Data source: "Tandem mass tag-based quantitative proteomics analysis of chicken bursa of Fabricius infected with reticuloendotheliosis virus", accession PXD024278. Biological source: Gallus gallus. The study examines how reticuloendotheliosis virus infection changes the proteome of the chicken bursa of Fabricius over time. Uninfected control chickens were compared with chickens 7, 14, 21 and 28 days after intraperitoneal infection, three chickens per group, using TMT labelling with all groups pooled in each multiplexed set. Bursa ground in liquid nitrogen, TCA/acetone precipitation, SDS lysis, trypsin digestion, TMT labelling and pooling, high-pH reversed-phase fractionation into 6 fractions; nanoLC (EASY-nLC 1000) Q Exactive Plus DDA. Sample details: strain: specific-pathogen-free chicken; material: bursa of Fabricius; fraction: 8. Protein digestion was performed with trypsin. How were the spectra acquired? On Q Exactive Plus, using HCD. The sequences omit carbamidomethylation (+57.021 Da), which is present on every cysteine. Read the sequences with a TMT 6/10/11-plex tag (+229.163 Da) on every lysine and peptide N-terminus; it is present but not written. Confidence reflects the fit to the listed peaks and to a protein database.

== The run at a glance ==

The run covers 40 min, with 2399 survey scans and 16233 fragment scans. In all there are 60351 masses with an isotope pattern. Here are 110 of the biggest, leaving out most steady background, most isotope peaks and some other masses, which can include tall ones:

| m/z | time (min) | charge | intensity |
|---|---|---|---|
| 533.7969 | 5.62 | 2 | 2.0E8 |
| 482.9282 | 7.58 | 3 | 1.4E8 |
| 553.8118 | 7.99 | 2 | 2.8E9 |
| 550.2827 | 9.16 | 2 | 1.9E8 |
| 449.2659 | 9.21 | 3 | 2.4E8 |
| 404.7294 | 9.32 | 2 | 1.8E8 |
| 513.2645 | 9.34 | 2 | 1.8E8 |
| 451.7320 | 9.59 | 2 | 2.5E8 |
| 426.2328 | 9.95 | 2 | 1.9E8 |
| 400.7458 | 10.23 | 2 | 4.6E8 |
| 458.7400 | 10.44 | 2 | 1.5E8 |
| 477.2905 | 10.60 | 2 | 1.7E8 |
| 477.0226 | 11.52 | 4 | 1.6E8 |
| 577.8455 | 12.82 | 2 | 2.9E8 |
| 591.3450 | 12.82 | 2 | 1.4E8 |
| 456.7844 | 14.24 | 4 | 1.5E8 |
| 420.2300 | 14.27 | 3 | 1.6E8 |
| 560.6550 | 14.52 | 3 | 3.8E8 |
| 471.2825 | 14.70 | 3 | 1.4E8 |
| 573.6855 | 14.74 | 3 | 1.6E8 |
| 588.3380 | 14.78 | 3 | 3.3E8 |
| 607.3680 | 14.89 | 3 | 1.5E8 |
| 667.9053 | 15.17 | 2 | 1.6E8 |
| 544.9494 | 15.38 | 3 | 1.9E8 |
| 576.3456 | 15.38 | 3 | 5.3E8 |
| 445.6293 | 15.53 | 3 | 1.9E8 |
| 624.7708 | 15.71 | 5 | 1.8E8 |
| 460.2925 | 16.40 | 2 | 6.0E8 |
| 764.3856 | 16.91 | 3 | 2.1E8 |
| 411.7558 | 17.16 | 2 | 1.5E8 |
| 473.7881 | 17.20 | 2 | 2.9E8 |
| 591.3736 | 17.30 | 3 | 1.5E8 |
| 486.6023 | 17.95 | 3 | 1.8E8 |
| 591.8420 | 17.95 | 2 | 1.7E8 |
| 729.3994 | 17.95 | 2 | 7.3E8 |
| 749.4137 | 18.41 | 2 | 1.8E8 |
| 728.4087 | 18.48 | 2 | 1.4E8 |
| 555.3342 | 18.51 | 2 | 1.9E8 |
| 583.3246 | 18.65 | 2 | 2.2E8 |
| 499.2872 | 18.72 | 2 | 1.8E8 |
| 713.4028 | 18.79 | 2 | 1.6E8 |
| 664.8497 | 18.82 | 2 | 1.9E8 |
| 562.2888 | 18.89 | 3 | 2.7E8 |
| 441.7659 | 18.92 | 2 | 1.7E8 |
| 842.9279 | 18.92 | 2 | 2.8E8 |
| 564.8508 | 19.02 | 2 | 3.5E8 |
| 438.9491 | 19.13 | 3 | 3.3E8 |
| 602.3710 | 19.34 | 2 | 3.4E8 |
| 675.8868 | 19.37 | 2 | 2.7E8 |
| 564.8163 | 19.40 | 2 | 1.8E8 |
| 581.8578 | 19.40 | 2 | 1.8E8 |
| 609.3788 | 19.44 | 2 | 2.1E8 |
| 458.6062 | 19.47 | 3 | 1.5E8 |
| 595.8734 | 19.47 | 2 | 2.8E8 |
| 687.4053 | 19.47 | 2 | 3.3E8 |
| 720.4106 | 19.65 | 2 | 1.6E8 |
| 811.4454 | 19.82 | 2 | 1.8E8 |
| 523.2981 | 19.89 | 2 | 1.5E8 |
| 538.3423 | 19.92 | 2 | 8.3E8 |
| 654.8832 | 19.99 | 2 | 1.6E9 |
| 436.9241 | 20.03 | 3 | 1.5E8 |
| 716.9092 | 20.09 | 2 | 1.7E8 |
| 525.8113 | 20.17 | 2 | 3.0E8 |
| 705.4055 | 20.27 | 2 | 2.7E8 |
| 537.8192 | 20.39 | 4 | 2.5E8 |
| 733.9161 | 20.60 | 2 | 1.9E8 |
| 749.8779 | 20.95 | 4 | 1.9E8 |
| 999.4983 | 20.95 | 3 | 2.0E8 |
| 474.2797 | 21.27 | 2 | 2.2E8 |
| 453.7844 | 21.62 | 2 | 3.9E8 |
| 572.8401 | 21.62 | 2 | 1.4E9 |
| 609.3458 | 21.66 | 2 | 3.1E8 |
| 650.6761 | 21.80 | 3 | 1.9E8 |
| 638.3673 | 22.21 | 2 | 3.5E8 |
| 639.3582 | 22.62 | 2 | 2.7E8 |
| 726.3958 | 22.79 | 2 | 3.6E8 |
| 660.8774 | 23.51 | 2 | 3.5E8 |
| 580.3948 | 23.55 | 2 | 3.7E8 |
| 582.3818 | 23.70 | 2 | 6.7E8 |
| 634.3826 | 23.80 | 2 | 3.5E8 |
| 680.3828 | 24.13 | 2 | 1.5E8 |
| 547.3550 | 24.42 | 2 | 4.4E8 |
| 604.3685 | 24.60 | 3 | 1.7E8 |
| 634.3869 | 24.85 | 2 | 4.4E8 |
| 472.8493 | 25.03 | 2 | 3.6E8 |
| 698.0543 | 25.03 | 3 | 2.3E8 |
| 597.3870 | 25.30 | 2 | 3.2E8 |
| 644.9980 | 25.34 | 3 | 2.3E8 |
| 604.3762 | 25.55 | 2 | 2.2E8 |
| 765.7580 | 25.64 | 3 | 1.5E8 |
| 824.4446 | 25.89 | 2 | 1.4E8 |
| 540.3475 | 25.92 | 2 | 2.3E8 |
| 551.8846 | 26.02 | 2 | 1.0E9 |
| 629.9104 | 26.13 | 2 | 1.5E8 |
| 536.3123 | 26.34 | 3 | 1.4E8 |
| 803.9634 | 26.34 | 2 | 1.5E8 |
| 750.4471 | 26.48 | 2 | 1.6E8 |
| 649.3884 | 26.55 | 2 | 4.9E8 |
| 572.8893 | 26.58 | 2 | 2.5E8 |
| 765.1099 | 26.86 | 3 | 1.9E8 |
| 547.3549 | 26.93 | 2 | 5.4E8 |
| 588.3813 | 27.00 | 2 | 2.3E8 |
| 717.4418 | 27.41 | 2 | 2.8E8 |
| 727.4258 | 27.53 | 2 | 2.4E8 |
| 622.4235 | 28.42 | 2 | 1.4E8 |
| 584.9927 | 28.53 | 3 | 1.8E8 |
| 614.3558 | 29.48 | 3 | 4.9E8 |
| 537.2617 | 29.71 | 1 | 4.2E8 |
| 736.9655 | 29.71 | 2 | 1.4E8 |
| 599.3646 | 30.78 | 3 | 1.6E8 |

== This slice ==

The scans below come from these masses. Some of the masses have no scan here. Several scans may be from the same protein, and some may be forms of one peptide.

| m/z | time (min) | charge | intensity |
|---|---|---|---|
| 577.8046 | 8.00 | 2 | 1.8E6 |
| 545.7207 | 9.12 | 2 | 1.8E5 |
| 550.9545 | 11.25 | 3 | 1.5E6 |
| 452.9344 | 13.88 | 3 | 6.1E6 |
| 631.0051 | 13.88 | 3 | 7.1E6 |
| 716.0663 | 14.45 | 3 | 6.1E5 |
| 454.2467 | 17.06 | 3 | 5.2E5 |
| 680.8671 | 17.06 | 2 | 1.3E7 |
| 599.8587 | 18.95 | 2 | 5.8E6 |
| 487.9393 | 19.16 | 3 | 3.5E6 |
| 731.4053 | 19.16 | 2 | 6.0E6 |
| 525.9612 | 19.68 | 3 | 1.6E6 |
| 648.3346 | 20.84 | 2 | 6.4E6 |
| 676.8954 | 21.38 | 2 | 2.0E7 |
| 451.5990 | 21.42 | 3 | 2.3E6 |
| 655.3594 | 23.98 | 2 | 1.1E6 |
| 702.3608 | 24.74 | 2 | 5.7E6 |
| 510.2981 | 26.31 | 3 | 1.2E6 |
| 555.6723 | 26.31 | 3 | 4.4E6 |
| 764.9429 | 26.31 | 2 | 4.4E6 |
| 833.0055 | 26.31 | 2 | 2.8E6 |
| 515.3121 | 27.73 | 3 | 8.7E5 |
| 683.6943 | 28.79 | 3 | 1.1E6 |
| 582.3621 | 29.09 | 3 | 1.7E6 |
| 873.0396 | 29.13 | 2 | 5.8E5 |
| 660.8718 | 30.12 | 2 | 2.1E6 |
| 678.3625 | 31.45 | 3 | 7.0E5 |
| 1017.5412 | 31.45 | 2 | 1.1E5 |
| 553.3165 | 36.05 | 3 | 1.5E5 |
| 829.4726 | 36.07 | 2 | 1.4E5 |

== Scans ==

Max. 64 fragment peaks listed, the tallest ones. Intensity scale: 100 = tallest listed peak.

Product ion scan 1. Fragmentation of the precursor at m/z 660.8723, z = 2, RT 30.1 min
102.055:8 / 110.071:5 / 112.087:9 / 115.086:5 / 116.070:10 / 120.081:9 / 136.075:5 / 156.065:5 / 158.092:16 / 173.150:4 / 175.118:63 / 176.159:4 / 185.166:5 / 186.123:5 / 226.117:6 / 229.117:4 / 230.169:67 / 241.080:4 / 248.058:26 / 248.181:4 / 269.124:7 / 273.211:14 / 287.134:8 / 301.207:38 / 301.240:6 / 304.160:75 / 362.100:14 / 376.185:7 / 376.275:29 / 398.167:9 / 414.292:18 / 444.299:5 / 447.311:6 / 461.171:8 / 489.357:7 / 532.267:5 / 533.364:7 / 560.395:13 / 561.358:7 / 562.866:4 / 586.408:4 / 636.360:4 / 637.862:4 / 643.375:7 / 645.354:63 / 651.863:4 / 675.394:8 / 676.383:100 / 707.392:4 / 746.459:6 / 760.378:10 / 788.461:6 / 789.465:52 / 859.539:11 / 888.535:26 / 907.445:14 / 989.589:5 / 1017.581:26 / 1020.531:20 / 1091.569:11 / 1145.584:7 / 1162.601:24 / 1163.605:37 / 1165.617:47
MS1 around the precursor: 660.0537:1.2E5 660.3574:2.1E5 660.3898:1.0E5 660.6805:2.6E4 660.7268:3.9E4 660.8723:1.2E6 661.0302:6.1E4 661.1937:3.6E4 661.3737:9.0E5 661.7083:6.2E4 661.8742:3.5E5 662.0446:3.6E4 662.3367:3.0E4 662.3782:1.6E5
Match: ALFDLVEER (very high)
Protein: 5'-nucleotidase, cytosolic IB (NT5C1B, F1NV37)
Peak identities: 676.383 = b4, 304.160 = y2, 230.169 = tag ion, 645.354 = y5, 175.118 = y1, 789.465 = b5, 301.207 = b1, 1017.581 = b7, 888.535 = b6, 1020.531 = y8, 414.292 = b2, 158.092 = y1-NH3, 907.445 = y7, 273.211 = a1, 760.378 = y6, 120.081 = F immonium, 112.087 = R-NH3 immonium, 287.134 = y2-NH3, 102.055 = E immonium, 376.185 = internal LFD, 533.364 = a3, 561.358 = b3, 532.267 = y4, 989.589 = a7, 229.117 = internal DL, 651.863 = p-H2O++

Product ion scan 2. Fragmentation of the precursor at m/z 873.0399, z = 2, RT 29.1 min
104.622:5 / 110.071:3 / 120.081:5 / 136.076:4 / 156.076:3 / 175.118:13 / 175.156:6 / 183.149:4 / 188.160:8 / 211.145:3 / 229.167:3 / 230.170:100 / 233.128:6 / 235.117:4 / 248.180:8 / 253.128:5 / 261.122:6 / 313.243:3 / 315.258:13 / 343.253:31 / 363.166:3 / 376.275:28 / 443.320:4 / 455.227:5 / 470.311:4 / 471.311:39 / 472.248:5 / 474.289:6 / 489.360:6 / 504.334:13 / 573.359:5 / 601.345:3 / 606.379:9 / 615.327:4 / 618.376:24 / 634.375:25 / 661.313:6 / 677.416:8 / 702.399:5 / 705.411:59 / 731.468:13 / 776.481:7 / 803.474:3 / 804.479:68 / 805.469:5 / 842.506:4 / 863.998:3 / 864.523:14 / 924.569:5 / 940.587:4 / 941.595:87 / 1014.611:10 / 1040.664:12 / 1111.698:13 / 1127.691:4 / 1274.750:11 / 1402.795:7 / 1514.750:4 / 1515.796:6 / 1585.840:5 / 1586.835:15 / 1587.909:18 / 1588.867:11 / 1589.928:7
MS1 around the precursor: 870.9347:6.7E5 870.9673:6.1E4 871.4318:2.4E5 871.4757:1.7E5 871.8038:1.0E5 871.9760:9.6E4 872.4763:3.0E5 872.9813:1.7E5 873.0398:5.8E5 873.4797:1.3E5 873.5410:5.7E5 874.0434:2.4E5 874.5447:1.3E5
Match: LQYAVPIINQK (very high)
Protein: Kinesin family member 13B (KIF13B, A0A8V0YGI0)
Peak identities: 230.170 = tag ion, 941.595 = y6, 804.479 = b5, 705.411 = b4, 471.311 = b2, 343.253 = b1, 376.275 = y1, 634.375 = b3, 618.376 = y3, 864.523 = p-NH3++, 1111.698 = y8, 315.258 = a1, 504.334 = y2, 1040.664 = y7, 1014.611 = b7, 606.379 = a3, 677.416 = a4, 776.481 = a5, 924.569 = y6-NH3, 443.320 = a2, 1127.691 = b8, 136.076 = Y immonium, 183.149 = internal PI-CO, 363.166 = internal QYA, 211.145 = internal PI, 601.345 = y3-NH3

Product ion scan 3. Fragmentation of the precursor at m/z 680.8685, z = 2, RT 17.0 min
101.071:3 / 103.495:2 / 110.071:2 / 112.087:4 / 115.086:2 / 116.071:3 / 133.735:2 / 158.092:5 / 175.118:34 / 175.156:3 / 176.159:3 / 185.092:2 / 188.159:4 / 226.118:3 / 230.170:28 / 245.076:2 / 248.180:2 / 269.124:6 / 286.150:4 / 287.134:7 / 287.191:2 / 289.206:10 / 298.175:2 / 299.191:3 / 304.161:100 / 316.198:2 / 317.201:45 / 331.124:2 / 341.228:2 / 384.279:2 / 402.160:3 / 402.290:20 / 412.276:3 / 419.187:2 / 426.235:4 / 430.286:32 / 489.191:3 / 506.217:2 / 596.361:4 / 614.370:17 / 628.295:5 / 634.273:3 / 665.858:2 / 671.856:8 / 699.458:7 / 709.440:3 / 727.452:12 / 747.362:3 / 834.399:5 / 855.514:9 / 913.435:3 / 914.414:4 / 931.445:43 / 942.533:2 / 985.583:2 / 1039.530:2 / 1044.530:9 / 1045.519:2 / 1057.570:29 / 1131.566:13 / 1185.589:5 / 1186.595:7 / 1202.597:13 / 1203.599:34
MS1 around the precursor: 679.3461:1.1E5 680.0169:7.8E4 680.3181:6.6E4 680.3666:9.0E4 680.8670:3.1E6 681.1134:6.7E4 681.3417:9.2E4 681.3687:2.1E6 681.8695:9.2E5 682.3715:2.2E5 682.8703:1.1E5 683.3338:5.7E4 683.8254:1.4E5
Match: SLPSIQSDER (very high)
Protein: DNA primase large subunit (PRIM2, A0A8V0X537)
Peak identities: 304.161 = y2, 317.201 = b1, 931.445 = y8, 175.118 = y1, 430.286 = b2, 1057.570 = b8, 230.170 = tag ion, 402.290 = a2, 614.370 = b4, 727.452 = b5, 289.206 = a1, 1044.530 = y9, 855.514 = b6, 671.856 = p-H2O++, 287.134 = y2-NH3, 699.458 = a5, 158.092 = y1-NH3, 628.295 = internal PSIQSD, 834.399 = y7, 596.361 = b4-H2O, 286.150 = y2-H2O, 112.087 = R-NH3 immonium, 426.235 = internal PSIQ, 914.414 = y8-NH3, 412.276 = b2-H2O, 402.160 = y3-NH3, 747.362 = y6, 913.435 = y8-H2O, 634.273 = y5, 709.440 = b5-H2O, 489.191 = y4-NH3, 101.071 = Q immonium, 331.124 = internal QSD, 942.533 = b7, 185.092 = internal PS, 506.217 = y4, 298.175 = internal LPS, 419.187 = y3, 245.076 = internal DE

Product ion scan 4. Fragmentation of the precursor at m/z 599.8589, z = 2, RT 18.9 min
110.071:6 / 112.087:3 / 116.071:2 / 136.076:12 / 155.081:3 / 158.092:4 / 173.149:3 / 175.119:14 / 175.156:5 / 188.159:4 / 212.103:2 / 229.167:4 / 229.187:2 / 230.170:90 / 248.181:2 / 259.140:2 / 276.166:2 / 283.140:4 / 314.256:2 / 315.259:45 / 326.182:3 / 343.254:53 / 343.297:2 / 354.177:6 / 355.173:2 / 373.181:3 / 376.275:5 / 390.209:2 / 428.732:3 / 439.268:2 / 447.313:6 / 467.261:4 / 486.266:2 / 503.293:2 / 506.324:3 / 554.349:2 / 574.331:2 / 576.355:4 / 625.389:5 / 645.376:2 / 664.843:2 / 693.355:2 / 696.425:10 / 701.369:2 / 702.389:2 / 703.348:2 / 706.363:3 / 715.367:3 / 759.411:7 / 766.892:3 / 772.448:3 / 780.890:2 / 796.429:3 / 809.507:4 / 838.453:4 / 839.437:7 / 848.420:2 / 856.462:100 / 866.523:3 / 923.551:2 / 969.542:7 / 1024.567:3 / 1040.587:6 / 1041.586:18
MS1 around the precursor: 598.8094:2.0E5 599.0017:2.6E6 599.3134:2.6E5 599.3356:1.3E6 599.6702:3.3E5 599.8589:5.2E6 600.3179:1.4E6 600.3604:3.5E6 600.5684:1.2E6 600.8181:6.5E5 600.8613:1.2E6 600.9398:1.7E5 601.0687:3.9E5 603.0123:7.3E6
Match: LPGGAALGGTR (very high)
Protein: Trans-1,2-dihydrobenzene-1,2-diol dehydrogenase (DHDH, A0A8V0XM79)
Peak identities: 856.462 = y10, 230.170 = tag ion, 343.254 = b1, 315.259 = a1, 175.119 = y1, 696.425 = b6, 759.411 = y9, 839.437 = y10-NH3, 354.177 = internal PGGAA, 625.389 = b5, 467.261 = internal PGGAAL, 283.140 = internal PGGA, 809.507 = b7, 158.092 = y1-NH3, 838.453 = y10-H2O, 373.181 = y4-NH3, 428.732 = y10++, 112.087 = R-NH3 immonium, 866.523 = b8, 155.081 = internal PG, 702.389 = y8, 390.209 = y4, 486.266 = y5-NH3, 503.293 = y5, 212.103 = internal PGG, 276.166 = y2, 554.349 = b4, 574.331 = y6, 923.551 = b9, 259.140 = y2-NH3

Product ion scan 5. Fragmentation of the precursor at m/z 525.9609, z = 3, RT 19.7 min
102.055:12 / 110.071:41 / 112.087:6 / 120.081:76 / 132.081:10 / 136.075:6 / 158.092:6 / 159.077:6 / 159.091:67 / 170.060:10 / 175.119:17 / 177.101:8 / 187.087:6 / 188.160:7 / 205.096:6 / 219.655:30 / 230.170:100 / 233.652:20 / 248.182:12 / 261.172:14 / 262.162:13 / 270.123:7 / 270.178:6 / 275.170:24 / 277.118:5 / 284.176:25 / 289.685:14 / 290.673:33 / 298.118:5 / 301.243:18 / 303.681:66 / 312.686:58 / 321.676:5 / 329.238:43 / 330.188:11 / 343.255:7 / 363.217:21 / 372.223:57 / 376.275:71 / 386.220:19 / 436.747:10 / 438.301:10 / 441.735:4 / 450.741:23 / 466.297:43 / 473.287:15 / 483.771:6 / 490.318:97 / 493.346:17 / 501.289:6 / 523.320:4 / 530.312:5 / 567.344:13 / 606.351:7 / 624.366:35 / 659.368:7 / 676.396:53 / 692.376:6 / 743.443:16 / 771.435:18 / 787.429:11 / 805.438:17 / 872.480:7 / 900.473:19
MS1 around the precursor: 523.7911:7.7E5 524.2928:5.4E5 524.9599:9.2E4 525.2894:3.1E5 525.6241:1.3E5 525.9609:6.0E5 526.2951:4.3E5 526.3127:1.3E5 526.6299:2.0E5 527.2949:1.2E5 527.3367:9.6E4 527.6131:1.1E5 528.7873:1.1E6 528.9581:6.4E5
Match: VHTGFEWNK (very high)
Protein: Splicing factor Cactin (CACTIN, A0A8V1A7E7)
Peak identities: 230.170 = tag ion, 490.318 = y2, 120.081 = F immonium, 376.275 = y1, 159.091 = W immonium, 303.681 = b4-H2O++, 312.686 = b4++, 676.396 = y3, 466.297 = b2, 329.238 = b1, 110.071 = H immonium, 624.366 = b4, 284.176 = b3++, 275.170 = b3-H2O++, 450.741 = b6++, 233.652 = b2++, 900.473 = b6, 386.220 = b5++, 301.243 = a1, 771.435 = b5, 805.438 = y4, 743.443 = a5, 473.287 = y2-NH3, 567.344 = b3, 102.055 = E immonium, 787.429 = y4-H2O, 330.188 = y3-NH3++, 438.301 = a2, 177.101 = internal GF-CO, 872.480 = a6, 606.351 = b4-H2O, 659.368 = y3-NH3, 205.096 = internal GF, 159.077 = internal TG, 277.118 = internal FE, 441.735 = b6-H2O++

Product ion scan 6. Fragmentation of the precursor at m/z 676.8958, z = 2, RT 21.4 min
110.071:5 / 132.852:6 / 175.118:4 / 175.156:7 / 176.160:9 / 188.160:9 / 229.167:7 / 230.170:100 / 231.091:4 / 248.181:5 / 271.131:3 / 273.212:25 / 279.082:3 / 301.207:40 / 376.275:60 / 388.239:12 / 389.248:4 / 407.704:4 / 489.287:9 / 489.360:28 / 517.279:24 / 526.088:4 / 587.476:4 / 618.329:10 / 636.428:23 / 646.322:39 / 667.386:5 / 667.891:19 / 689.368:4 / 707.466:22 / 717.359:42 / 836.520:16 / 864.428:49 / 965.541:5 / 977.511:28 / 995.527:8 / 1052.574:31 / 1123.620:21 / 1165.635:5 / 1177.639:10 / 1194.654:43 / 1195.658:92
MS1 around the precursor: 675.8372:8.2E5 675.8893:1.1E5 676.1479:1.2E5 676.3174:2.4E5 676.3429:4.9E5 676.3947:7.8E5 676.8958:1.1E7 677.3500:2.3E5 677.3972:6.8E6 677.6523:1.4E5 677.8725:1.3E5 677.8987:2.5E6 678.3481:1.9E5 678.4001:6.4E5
Match: ASEEAFLK (very high)
Protein: Clathrin light chain (RCJMB04_10n18, Q5ZKH1)
Peak identities: 230.170 = tag ion, 376.275 = y1, 864.428 = b6, 717.359 = b5, 301.207 = b1, 646.322 = b4, 1052.574 = y7, 489.360 = y2, 977.511 = b7, 273.212 = a1, 517.279 = b3, 636.428 = y3, 707.466 = y4, 667.891 = p-H2O++, 388.239 = b2, 618.329 = a4, 489.287 = a3, 965.541 = y6, 689.368 = a5

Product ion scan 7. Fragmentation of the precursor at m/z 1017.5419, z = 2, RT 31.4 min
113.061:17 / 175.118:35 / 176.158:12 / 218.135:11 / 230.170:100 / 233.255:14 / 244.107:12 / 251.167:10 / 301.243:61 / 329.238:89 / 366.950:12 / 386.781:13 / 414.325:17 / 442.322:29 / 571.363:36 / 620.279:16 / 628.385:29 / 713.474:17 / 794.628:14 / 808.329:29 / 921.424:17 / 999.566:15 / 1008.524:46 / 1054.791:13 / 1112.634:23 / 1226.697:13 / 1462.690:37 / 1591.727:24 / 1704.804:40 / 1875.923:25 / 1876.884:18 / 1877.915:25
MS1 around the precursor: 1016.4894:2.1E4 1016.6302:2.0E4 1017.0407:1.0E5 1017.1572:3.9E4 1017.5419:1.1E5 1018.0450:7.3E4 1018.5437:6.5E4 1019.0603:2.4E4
Match: VIEGLNSGLLGMCVGER via the M+1 peak (very high)
Protein: peptidylprolyl isomerase (FKBP10, A0A8V0ZPD8)
Peak identities: 230.170 = tag ion, 329.238 = b1, 301.243 = a1, 1008.524 = p-NH3++, 1462.690 = y14, 571.363 = b3, 175.118 = y1, 628.385 = b4, 442.322 = b2, 808.329 = y7, 1591.727 = y15, 1112.634 = b9, 921.424 = y8, 414.325 = a2, 620.279 = y5, 999.566 = b8

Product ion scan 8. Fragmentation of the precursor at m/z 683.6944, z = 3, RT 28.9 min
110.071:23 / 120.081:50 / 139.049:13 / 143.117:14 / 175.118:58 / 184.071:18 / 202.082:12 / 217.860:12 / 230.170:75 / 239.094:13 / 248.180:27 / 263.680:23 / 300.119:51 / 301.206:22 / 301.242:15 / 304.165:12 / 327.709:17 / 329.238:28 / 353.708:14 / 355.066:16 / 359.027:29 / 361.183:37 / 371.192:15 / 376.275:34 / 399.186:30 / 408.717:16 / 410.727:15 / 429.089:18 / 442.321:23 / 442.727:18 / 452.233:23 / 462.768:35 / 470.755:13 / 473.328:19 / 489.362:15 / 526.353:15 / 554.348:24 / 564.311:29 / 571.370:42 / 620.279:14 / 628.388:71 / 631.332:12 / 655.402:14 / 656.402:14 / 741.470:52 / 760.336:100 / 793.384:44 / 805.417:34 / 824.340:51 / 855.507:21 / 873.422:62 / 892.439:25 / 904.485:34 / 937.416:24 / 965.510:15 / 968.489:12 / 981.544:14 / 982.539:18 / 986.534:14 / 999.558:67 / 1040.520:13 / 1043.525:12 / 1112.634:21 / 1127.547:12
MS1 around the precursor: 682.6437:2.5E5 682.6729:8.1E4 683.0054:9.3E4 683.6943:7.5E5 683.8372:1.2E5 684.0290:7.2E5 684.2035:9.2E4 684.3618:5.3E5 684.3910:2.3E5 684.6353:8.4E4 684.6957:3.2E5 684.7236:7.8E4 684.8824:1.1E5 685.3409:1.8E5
Match: VIEGLNSGLLGM[+15.9949]CVGER (very high)
Protein: peptidylprolyl isomerase (FKBP10, A0A8V0ZPD8)
Peak identities: 760.336 = y7-CH4SO, 230.170 = tag ion, 628.388 = b4, 999.558 = b8, 873.422 = y8-CH4SO, 175.118 = y1, 741.470 = b5, 824.340 = y7, 571.370 = b3, 361.183 = y3, 329.238 = b1, 937.416 = y8, 442.321 = b2, 855.507 = b6, 1112.634 = b9, 982.539 = b8-NH3, 301.242 = a1, 981.544 = b8-H2O, 620.279 = y5, 1043.525 = y10-CH4SO, 304.165 = y2

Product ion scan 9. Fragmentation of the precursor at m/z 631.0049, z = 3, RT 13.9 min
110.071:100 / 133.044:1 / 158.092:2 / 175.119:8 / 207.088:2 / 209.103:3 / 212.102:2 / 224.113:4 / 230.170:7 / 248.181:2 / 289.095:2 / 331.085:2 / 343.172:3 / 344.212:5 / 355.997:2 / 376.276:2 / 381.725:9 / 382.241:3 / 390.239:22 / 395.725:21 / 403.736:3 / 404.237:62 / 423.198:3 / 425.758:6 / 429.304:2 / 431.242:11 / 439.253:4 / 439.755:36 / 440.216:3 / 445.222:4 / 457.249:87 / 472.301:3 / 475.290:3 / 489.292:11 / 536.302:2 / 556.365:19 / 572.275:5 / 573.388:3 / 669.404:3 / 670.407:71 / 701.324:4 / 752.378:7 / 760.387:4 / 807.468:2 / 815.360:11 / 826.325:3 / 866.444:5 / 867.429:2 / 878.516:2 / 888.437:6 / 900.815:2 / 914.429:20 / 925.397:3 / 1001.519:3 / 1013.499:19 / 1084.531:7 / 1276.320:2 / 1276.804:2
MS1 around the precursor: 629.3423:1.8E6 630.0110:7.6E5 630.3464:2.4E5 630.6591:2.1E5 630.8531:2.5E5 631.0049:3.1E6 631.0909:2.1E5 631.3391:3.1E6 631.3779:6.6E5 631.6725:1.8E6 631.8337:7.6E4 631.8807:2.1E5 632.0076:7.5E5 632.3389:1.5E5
Match: NIVNHAVVNEDPNAR (very high)
Protein: Kinesin family member 13B (KIF13B, A0A8V0YGI0)
Peak identities: 110.071 = H immonium, 457.249 = y4, 670.407 = b4, 404.237 = b5++, 439.755 = b6++, 395.725 = b5-NH3++, 914.429 = y8, 1013.499 = y9, 556.365 = b3, 489.292 = b7++, 815.360 = y7, 431.242 = b6-NH3++, 175.119 = y1, 230.170 = tag ion, 1084.531 = y10, 572.275 = y5, 344.212 = b1, 701.324 = y6, 343.172 = y3-NH3, 209.103 = internal HA, 429.304 = a2, 158.092 = y1-NH3, 212.102 = internal PN, 878.516 = b6, 807.468 = b5

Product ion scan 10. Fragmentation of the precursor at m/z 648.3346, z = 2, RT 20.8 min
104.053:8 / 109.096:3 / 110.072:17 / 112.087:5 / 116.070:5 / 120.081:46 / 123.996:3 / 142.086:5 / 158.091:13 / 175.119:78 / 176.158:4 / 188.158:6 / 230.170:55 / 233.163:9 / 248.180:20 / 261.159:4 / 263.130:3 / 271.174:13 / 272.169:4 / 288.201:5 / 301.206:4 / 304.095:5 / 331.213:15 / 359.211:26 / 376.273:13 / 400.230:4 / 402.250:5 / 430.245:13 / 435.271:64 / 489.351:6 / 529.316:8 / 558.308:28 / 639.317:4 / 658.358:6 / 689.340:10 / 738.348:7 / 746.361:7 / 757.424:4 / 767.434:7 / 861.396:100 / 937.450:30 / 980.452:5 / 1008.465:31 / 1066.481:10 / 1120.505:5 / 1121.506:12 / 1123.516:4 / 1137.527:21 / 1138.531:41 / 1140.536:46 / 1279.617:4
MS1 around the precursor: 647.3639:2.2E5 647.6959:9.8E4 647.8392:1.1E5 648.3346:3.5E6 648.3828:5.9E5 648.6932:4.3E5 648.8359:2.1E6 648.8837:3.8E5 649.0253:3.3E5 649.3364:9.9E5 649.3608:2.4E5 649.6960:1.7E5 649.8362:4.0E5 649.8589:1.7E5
Match: EAQMGDFIR (very high)
Protein: peptidylprolyl isomerase (FKBP10, A0A8V0ZPD8)
Peak identities: 861.396 = b6, 175.119 = y1, 435.271 = y3, 230.170 = tag ion, 120.081 = F immonium, 1008.465 = b7, 937.450 = y8, 558.308 = b3, 359.211 = b1, 331.213 = a1, 430.245 = b2, 158.091 = y1-NH3, 271.174 = y2-NH3, 689.340 = b4, 233.163 = internal FI-CO, 104.053 = M immonium, 738.348 = y6, 746.361 = b5, 112.087 = R-NH3 immonium, 304.095 = internal MGD, 402.250 = a2, 288.201 = y2, 639.317 = p-H2O++, 261.159 = internal FI

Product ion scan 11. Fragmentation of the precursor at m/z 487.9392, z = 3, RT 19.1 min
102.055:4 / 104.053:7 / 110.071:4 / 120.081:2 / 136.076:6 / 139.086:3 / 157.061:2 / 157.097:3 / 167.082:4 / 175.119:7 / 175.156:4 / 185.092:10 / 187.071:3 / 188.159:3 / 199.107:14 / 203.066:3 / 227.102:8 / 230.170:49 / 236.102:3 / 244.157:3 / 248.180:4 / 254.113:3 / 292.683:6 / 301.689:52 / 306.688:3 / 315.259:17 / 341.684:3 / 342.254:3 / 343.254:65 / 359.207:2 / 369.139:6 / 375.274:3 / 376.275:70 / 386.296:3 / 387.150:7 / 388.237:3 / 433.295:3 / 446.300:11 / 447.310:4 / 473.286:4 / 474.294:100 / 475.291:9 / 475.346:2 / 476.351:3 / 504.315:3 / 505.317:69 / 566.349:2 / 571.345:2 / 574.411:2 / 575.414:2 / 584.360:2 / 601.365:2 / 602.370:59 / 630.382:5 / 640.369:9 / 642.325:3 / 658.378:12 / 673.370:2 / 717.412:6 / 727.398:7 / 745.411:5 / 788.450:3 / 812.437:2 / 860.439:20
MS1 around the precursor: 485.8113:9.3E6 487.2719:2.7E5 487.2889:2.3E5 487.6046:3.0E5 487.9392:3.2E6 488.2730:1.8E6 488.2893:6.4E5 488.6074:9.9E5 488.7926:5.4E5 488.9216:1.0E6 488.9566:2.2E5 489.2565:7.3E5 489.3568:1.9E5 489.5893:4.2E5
Match: LMPSSDPEK (very high)
Protein: peptidylprolyl isomerase (FKBP10, A0A8V0ZPD8)
Peak identities: 474.294 = b2, 376.275 = y1, 505.317 = y2, 343.254 = b1, 602.370 = y3, 301.689 = y3++, 230.170 = tag ion, 860.439 = b6, 315.259 = a1, 199.107 = internal PE-CO, 658.378 = b4, 446.300 = a2, 185.092 = internal PS, 640.369 = b4-H2O, 227.102 = internal PE, 387.150 = internal PSSD, 727.398 = b5-H2O, 104.053 = M immonium, 717.412 = a5, 292.683 = y3-H2O++, 630.382 = a4, 745.411 = b5, 167.082 = internal PS-H2O, 102.055 = E immonium, 157.097 = internal PS-CO, 244.157 = y2-H2O++, 203.066 = internal SD, 571.345 = b3, 584.360 = y3-H2O

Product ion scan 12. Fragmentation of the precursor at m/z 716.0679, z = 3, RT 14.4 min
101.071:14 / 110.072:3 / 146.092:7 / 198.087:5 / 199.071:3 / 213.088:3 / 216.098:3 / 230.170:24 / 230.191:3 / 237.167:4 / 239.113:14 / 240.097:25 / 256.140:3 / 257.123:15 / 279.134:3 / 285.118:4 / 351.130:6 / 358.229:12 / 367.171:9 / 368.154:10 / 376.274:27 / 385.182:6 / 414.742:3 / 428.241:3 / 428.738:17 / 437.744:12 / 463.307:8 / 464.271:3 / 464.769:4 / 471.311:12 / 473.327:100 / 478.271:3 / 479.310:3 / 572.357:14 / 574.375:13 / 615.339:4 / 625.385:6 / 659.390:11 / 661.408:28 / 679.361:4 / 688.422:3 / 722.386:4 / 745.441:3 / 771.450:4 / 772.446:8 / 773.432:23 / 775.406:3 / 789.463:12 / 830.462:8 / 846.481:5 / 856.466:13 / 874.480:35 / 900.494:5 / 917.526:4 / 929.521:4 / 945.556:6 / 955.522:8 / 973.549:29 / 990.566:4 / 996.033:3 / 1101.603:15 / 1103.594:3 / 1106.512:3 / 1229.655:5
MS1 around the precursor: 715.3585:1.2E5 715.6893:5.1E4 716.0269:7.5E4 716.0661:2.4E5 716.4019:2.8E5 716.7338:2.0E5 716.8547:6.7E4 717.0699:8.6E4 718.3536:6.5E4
Match: QLTSNTVQQQQSTPK (very high)
Protein: Nuclear factor of activated T-cells 5 (NFAT5, A0A8V0Y5J9)
Peak identities: 473.327 = y2, 874.480 = b6, 973.549 = b7, 661.408 = y4, 376.274 = y1, 230.170 = tag ion, 773.432 = b5, 1101.603 = b8, 257.123 = internal QQ, 572.357 = b3, 101.071 = Q immonium, 856.466 = b6-H2O, 574.375 = y3, 358.229 = b1, 789.463 = y5, 471.311 = b2, 659.390 = b4, 772.446 = y5-NH3, 385.182 = internal QQQ, 945.556 = a7, 900.494 = y6-NH3, 1229.655 = b9, 846.481 = a6, 198.087 = internal NT-H2O, 771.450 = y5-H2O, 917.526 = y6, 237.167 = y2++, 745.441 = a5, 216.098 = internal NT

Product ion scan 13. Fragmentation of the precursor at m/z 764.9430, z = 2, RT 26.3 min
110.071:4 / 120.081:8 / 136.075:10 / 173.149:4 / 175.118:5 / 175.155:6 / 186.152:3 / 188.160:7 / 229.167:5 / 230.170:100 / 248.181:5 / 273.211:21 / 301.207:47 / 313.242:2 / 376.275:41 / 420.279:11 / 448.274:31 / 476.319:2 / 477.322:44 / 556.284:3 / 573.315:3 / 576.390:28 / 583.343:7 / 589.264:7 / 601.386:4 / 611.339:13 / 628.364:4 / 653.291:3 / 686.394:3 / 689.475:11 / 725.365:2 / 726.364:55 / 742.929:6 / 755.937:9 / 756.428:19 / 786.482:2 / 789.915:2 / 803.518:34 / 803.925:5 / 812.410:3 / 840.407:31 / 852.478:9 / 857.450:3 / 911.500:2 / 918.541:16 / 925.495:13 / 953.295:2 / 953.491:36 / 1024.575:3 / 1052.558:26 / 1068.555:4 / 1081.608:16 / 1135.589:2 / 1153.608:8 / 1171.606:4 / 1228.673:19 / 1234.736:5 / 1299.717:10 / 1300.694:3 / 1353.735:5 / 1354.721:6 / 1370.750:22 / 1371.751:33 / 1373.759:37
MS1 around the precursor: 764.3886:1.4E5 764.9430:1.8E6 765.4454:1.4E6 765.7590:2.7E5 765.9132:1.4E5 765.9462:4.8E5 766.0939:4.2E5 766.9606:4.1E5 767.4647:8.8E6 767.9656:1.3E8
Match: AFYDNLVTK (very high)
Protein: 5'-nucleotidase, cytosolic IB (NT5C1B, F1NV37)
Peak identities: 230.170 = tag ion, 726.364 = b4, 301.207 = b1, 477.322 = y2, 376.275 = y1, 953.491 = b6, 803.518 = y5, 448.274 = b2, 840.407 = b5, 576.390 = y3, 1052.558 = b7, 273.211 = a1, 1228.673 = y8, 756.428 = p-NH3++, 1081.608 = y7, 918.541 = y6, 925.495 = a6, 611.339 = b3, 420.279 = a2, 689.475 = y4, 136.075 = Y immonium, 755.937 = p-H2O++, 120.081 = F immonium, 1153.608 = b8, 583.343 = a3, 812.410 = a5, 1135.589 = b8-H2O

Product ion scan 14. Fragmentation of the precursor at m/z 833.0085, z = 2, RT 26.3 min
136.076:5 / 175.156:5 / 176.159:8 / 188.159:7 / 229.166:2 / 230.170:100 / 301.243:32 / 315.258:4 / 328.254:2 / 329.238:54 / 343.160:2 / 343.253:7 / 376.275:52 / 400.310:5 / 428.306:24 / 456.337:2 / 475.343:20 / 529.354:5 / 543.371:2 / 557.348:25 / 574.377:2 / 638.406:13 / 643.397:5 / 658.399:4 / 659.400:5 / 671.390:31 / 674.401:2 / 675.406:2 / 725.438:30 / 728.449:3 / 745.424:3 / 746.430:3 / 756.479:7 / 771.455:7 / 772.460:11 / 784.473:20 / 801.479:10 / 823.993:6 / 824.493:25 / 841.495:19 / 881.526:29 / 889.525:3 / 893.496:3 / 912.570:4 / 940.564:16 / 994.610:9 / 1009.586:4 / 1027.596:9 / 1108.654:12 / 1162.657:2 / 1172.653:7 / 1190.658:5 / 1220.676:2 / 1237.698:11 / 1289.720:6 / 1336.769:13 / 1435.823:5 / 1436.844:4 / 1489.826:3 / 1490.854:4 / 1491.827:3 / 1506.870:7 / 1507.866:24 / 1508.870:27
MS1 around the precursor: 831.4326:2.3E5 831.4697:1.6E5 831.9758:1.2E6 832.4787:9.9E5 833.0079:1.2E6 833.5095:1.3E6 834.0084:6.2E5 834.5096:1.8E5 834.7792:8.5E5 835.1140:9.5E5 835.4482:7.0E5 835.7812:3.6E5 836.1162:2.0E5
Match: VVENLGVSYVK (high)
Protein: DNA primase large subunit (PRIM2, A0A8V0X537)
Peak identities: 230.170 = tag ion, 329.238 = b1, 376.275 = y1, 301.243 = a1, 671.390 = b4, 725.438 = y4, 881.526 = y6, 557.348 = b3, 428.306 = b2, 475.343 = y2, 784.473 = b5, 841.495 = b6, 940.564 = b7, 1336.769 = y10, 638.406 = y3, 1108.654 = y8, 1237.698 = y9, 1027.596 = b8, 994.610 = y7, 756.479 = a5, 1172.653 = b9-H2O, 1289.720 = b10, 823.993 = p-H2O++, 529.354 = a3, 400.310 = a2, 136.076 = Y immonium, 1190.658 = b9, 643.397 = a4, 912.570 = a7, 1009.586 = b8-H2O, 1162.657 = a9, 343.160 = internal VEN, 1220.676 = y9-NH3

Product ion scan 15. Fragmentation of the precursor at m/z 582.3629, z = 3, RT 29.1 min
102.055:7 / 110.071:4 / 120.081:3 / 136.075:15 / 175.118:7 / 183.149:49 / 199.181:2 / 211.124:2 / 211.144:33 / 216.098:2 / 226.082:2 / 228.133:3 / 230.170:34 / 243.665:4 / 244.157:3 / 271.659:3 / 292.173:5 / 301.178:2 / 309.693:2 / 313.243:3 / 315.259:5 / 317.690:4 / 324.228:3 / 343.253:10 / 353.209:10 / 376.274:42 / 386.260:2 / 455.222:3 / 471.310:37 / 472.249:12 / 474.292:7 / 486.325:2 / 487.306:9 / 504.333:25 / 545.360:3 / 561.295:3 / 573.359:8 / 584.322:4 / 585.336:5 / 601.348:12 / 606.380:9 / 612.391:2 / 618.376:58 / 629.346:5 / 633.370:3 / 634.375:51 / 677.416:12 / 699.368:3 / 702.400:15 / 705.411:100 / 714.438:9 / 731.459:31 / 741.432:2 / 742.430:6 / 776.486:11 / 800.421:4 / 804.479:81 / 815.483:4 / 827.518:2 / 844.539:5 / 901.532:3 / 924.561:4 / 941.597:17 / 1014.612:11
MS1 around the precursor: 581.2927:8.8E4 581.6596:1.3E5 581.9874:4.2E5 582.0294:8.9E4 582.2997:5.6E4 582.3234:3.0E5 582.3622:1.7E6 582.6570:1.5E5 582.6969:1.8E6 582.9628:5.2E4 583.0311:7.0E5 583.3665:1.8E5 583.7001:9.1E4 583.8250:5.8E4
The same neutral mass as scan 2, in a different charge state and at about the same time. Recurring here: that scan's b3, b4, b5, b7, y1, y2, y3 and y6.
Match: LQYAVPIINQK (very high)
Protein: Kinesin family member 13B (KIF13B, A0A8V0YGI0)
Peak identities: 705.411 = b4, 804.479 = b5, 618.376 = y3, 634.375 = b3, 183.149 = internal PI-CO, 376.274 = y1, 471.310 = b2, 230.170 = tag ion, 211.144 = internal PI, 731.459 = y4, 504.333 = y2, 941.597 = y6, 136.075 = Y immonium, 601.348 = y3-NH3, 677.416 = a4, 776.486 = a5, 1014.612 = b7, 343.253 = b1, 606.380 = a3, 487.306 = y2-NH3, 714.438 = y4-NH3, 844.539 = y5, 315.259 = a1, 924.561 = y6-NH3, 244.157 = y2-NH3++, 228.133 = internal IN, 324.228 = internal PII, 901.532 = b6, 309.693 = y3++, 486.325 = y2-H2O, 827.518 = y5-NH3, 301.178 = y3-NH3++

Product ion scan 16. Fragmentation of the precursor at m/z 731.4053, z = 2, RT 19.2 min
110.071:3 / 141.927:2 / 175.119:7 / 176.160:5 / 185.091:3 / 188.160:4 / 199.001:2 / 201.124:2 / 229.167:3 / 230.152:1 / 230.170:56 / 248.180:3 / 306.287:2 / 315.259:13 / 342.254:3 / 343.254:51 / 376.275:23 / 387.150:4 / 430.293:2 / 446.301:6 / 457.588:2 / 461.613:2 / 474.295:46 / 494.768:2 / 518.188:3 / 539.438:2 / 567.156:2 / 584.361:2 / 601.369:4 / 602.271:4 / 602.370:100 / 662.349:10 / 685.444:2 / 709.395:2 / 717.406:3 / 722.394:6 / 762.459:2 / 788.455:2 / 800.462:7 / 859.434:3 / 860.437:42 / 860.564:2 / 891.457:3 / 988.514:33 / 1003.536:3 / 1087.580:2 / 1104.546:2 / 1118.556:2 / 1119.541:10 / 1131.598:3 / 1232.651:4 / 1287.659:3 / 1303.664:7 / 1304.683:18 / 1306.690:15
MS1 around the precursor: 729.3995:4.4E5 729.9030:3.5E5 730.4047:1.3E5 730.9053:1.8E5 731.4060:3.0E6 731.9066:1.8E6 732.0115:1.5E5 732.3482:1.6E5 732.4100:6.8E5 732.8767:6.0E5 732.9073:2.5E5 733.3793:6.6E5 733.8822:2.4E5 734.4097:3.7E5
Same neutral mass as scan 11, at another charge and at about the same time. The peaks in common include scan 11's b1, b2, b6, y1 and y3.
Match: LMPSSDPEK (very high)
Protein: peptidylprolyl isomerase (FKBP10, A0A8V0ZPD8)
Peak identities: 602.370 = y3, 230.170 = tag ion, 343.254 = b1, 474.295 = b2, 860.437 = b6, 988.514 = y7, 376.275 = y1, 315.259 = a1, 722.394 = p-H2O++, 446.301 = a2, 387.150 = internal PSSD, 891.457 = y6, 185.091 = internal PS, 584.361 = y3-H2O

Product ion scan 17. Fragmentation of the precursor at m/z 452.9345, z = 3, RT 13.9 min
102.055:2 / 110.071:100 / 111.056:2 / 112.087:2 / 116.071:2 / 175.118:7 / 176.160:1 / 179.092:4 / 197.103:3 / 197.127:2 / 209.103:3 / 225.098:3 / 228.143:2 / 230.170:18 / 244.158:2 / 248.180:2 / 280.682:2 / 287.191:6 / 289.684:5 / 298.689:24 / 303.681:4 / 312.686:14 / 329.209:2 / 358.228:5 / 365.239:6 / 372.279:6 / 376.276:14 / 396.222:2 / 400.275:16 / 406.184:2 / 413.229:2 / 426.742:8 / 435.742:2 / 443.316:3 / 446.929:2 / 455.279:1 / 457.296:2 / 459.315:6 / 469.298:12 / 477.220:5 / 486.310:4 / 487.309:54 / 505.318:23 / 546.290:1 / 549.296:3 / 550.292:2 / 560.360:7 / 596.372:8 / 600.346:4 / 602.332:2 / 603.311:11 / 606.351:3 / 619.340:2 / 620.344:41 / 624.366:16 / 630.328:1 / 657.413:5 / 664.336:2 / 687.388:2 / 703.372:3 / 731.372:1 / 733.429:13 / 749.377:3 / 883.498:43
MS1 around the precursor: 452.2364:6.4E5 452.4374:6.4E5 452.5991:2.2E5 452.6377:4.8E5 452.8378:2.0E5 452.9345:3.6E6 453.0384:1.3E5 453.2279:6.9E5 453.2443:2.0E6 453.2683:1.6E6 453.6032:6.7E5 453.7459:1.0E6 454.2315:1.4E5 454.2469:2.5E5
Match: GISHLDEK (very high)
Protein: Splicing factor Cactin (CACTIN, A0A8V1A7E7)
Peak identities: 110.071 = H immonium, 487.309 = b3, 620.344 = y3, 505.318 = y2, 230.170 = tag ion, 624.366 = b4, 400.275 = b2, 312.686 = b4++, 376.276 = y1, 733.429 = y4, 469.298 = b3-H2O, 596.372 = a4, 426.742 = b6++, 372.279 = a2, 287.191 = b1, 459.315 = a3, 303.681 = b4-H2O++, 225.098 = internal SH, 606.351 = b4-H2O, 197.103 = internal SH-CO, 602.332 = y3-H2O, 435.742 = y5++, 244.158 = y2-H2O++, 102.055 = E immonium, 446.929 = p-H2O+++

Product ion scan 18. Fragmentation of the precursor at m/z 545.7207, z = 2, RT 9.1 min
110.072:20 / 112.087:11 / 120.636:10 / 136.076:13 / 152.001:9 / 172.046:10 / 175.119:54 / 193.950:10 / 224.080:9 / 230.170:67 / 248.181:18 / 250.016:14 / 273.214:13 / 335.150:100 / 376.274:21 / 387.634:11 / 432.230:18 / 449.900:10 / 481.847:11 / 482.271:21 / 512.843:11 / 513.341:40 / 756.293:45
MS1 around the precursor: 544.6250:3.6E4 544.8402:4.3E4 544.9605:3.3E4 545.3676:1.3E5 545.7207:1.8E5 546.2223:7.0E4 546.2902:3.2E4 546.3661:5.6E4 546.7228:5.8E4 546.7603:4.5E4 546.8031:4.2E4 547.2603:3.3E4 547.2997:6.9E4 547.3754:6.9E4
Match: none found

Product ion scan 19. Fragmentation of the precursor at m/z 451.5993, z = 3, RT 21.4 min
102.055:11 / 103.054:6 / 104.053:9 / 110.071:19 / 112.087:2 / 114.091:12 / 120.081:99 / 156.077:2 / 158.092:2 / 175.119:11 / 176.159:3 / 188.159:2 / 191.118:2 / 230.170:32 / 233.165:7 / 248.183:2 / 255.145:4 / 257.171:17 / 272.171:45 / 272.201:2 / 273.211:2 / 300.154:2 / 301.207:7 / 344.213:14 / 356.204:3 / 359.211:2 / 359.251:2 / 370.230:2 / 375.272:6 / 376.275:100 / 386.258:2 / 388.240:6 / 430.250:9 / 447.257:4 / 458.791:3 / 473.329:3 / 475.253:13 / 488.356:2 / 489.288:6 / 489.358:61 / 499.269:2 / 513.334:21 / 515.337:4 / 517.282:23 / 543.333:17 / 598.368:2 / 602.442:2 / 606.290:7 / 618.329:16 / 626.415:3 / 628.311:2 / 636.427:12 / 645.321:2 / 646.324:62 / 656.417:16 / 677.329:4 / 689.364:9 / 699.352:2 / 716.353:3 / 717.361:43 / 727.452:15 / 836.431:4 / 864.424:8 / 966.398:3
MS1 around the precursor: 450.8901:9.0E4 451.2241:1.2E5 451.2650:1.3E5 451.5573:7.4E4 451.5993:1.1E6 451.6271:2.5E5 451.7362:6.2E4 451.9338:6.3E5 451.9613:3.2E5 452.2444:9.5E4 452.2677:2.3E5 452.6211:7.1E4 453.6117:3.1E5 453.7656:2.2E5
The same neutral mass as scan 6, at another charge and at about the same time. Shared peaks include scan 6's b2, b3, b4, b5, b6, y1, y2 and y3.
Match: ASEEAFLK (very high)
Protein: Clathrin light chain (RCJMB04_10n18, Q5ZKH1)
Peak identities: 376.275 = y1, 120.081 = F immonium, 646.324 = b4, 489.358 = y2, 717.361 = b5, 230.170 = tag ion, 517.282 = b3, 618.329 = a4, 636.427 = y3, 102.055 = E immonium, 689.364 = a5, 864.424 = b6, 301.207 = b1, 489.288 = a3, 388.240 = b2, 836.431 = a6, 273.211 = a1, 628.311 = b4-H2O, 359.251 = y1-NH3, 699.352 = b5-H2O, 370.230 = b2-H2O, 499.269 = b3-H2O

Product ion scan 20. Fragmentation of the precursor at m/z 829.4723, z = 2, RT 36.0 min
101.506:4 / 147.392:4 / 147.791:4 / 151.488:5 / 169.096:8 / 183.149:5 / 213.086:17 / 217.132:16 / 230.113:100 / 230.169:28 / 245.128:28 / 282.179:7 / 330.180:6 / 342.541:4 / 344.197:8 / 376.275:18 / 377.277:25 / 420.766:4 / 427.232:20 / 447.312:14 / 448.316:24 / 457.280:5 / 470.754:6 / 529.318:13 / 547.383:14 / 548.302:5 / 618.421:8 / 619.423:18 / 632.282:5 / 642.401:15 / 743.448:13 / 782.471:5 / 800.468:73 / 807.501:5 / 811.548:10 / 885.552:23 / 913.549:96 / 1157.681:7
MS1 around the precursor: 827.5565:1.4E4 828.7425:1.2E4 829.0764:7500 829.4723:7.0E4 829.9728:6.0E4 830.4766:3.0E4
Match: VAELTGLPFVTAPN (very high)
Protein: Fumarate hydratase, mitochondrial (FH, A0A8V0Y9B0)
Peak identities: 230.113 = y2, 913.549 = b7, 800.468 = b6, 245.128 = internal PF, 230.169 = tag ion, 213.086 = y2-NH3, 217.132 = internal PF-CO, 642.401 = b4, 743.448 = b5, 529.318 = b3, 169.096 = internal AP, 344.197 = internal PFV, 1157.681 = b9, 457.280 = internal LPFV

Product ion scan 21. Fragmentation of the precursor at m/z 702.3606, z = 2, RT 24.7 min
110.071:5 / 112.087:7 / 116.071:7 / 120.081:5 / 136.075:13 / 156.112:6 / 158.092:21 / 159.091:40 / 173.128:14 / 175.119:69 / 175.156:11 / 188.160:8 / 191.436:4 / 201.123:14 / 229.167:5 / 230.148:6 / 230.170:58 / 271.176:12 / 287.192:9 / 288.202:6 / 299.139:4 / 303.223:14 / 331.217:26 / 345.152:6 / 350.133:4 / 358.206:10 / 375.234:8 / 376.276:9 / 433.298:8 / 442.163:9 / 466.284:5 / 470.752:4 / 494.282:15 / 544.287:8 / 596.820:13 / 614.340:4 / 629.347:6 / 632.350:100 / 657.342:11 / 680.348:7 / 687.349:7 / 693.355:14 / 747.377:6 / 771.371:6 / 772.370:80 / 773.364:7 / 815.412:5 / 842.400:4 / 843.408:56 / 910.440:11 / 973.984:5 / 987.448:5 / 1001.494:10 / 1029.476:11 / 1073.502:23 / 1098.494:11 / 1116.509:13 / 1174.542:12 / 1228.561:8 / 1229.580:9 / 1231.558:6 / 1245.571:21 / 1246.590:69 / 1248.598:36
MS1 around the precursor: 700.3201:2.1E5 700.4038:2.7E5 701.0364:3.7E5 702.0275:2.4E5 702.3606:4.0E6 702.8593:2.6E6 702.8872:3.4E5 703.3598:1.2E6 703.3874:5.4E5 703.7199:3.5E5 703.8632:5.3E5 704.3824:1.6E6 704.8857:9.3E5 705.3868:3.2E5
Match: TYYDAWSLR (very high)
Protein: Annexin (ANXA7, A0A8V0ZHE1)
Peak identities: 632.350 = y5, 772.370 = b4, 175.119 = y1, 230.170 = tag ion, 843.408 = b5, 159.091 = W immonium, 331.217 = b1, 1073.502 = y8, 158.092 = y1-NH3, 494.282 = b2, 693.355 = p-H2O++, 303.223 = a1, 173.128 = internal SL-CO, 201.123 = internal SL, 1116.509 = b7, 136.075 = Y immonium, 271.176 = y2-NH3, 657.342 = b3, 910.440 = y7, 1029.476 = b6, 358.206 = y3-NH3, 1001.494 = a6, 442.163 = internal YYD, 544.287 = y4-NH3, 375.234 = y3, 112.087 = R-NH3 immonium, 747.377 = y6, 629.347 = a3, 288.202 = y2, 466.284 = a2, 815.412 = a5, 614.340 = y5-H2O, 350.133 = internal YDA

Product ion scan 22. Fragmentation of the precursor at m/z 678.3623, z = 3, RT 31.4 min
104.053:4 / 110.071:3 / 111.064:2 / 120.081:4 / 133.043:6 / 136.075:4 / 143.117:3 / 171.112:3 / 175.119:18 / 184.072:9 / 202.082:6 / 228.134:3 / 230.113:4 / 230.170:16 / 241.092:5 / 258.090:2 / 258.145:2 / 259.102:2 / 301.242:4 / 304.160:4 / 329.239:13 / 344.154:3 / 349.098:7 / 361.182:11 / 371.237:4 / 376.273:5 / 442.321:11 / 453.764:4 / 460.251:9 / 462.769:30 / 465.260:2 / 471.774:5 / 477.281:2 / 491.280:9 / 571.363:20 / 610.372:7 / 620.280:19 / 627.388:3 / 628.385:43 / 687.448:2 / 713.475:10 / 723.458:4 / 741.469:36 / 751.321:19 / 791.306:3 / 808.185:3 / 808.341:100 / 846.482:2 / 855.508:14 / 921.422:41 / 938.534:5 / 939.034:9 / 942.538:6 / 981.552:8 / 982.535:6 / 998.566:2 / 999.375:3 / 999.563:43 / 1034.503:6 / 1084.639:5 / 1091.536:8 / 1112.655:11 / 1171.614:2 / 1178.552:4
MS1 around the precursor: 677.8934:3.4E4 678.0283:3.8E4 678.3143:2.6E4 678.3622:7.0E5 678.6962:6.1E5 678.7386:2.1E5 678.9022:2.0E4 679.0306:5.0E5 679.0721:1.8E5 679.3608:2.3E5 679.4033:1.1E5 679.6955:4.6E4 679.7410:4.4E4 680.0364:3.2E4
Against scan 8, this peptide measures about 16.00 Da lighter. Shared peaks include scan 8's b5, b6, b8, b9, y1, y2, y3 and y5. Shifted by that mass: that scan's y7 to 808.341, y8 to 921.422.
Match: VIEGLNSGLLGMCVGER (very high)
Protein: peptidylprolyl isomerase (FKBP10, A0A8V0ZPD8)
Peak identities: 808.341 = y7, 628.385 = b4, 999.563 = b8, 921.422 = y8, 741.469 = b5, 571.363 = b3, 620.280 = y5, 751.321 = y6, 175.119 = y1, 230.170 = tag ion, 855.508 = b6, 329.239 = b1, 442.321 = b2, 361.182 = y3, 1112.655 = b9, 713.475 = a5, 460.251 = y4, 184.072 = internal NS-H2O, 981.552 = b8-H2O, 1091.536 = y10, 349.098 = internal GMC, 610.372 = b4-H2O, 1034.503 = y9, 982.535 = b8-NH3, 133.043 = C(cam) immonium, 202.082 = internal NS, 942.538 = b7, 241.092 = internal NSG-H2O, 1178.552 = y11, 104.053 = M immonium, 304.160 = y2, 723.458 = b5-H2O, 301.242 = a1, 171.112 = internal GL, 228.134 = internal LN, 143.117 = internal GL-CO, 344.154 = y3-NH3, 259.102 = internal NSG, 258.145 = internal SGL

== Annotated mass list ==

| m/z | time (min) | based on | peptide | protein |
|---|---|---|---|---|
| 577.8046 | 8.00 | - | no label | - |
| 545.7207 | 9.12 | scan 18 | no label | - |
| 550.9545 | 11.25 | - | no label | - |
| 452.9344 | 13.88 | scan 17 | GISHLDEK | CACTIN |
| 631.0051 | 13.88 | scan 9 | NIVNHAVVNEDPNAR | KIF13B |
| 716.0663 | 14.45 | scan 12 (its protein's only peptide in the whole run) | QLTSNTVQQQQSTPK | NFAT5 (rests on one peptide) |
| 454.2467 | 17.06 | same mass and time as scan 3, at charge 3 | SLPSIQSDER | PRIM2 |
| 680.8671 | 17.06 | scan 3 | SLPSIQSDER | PRIM2 |
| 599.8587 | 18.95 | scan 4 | LPGGAALGGTR | DHDH |
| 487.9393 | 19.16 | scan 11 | LMPSSDPEK | FKBP10 |
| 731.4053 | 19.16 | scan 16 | LMPSSDPEK | FKBP10 |
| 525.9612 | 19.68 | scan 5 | VHTGFEWNK | CACTIN |
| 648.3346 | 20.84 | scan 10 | EAQMGDFIR | FKBP10 |
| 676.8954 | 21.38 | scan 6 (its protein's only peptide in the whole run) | ASEEAFLK | Clathrin light chain (Q5ZKH1) (rests on one peptide) |
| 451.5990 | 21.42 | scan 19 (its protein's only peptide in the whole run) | ASEEAFLK | Clathrin light chain (Q5ZKH1) (rests on one peptide) |
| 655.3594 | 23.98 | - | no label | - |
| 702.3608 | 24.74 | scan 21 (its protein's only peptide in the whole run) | TYYDAWSLR | ANXA7 (rests on one peptide) |
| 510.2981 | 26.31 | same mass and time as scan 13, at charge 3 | AFYDNLVTK | NT5C1B |
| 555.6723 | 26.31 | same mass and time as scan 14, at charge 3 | VVENLGVSYVK | PRIM2 |
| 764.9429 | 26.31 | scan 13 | AFYDNLVTK | NT5C1B |
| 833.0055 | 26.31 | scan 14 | VVENLGVSYVK | PRIM2 |
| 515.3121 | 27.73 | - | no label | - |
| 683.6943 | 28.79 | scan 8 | VIEGLNSGLLGM[+15.9949]CVGER | FKBP10 |
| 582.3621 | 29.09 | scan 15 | LQYAVPIINQK | KIF13B |
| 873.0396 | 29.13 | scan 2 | LQYAVPIINQK | KIF13B |
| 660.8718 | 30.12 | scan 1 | ALFDLVEER | NT5C1B |
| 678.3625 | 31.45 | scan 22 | VIEGLNSGLLGMCVGER | FKBP10 |
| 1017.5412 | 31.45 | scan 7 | VIEGLNSGLLGMCVGER via the M+1 peak | FKBP10 |
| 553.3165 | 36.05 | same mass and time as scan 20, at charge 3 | VAELTGLPFVTAPN | Fumarate hydratase, mitochondrial (A0A8V0Y9B0) |
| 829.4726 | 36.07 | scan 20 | VAELTGLPFVTAPN | Fumarate hydratase, mitochondrial (A0A8V0Y9B0) |

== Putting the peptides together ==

- Scans 1 and 13: 2 peptides of 5'-nucleotidase, cytosolic IB (NT5C1B, F1NV37). These scans cover residues 31-39 and 58-66 of its 357 residues.
- Scans 2, 9 and 15: 2 peptides of Kinesin family member 13B (KIF13B, A0A8V0YGI0). These scans cover residues 353-367 and 817-827 of its 1957 residues.
- Scans 3 and 14: 2 peptides of DNA primase large subunit (PRIM2, A0A8V0X537). These scans cover residues 73-83 and 254-263 of its 526 residues.
- Scans 5 and 17: 2 peptides of Splicing factor Cactin (CACTIN, A0A8V1A7E7). These scans cover residues 209-216 and 627-635 of its 736 residues.
- Scans 7, 8, 10, 11, 16 and 22: 3 peptides of peptidylprolyl isomerase (FKBP10, A0A8V0ZPD8). These scans cover residues 41-49, 417-433 and 562-570 of its 607 residues.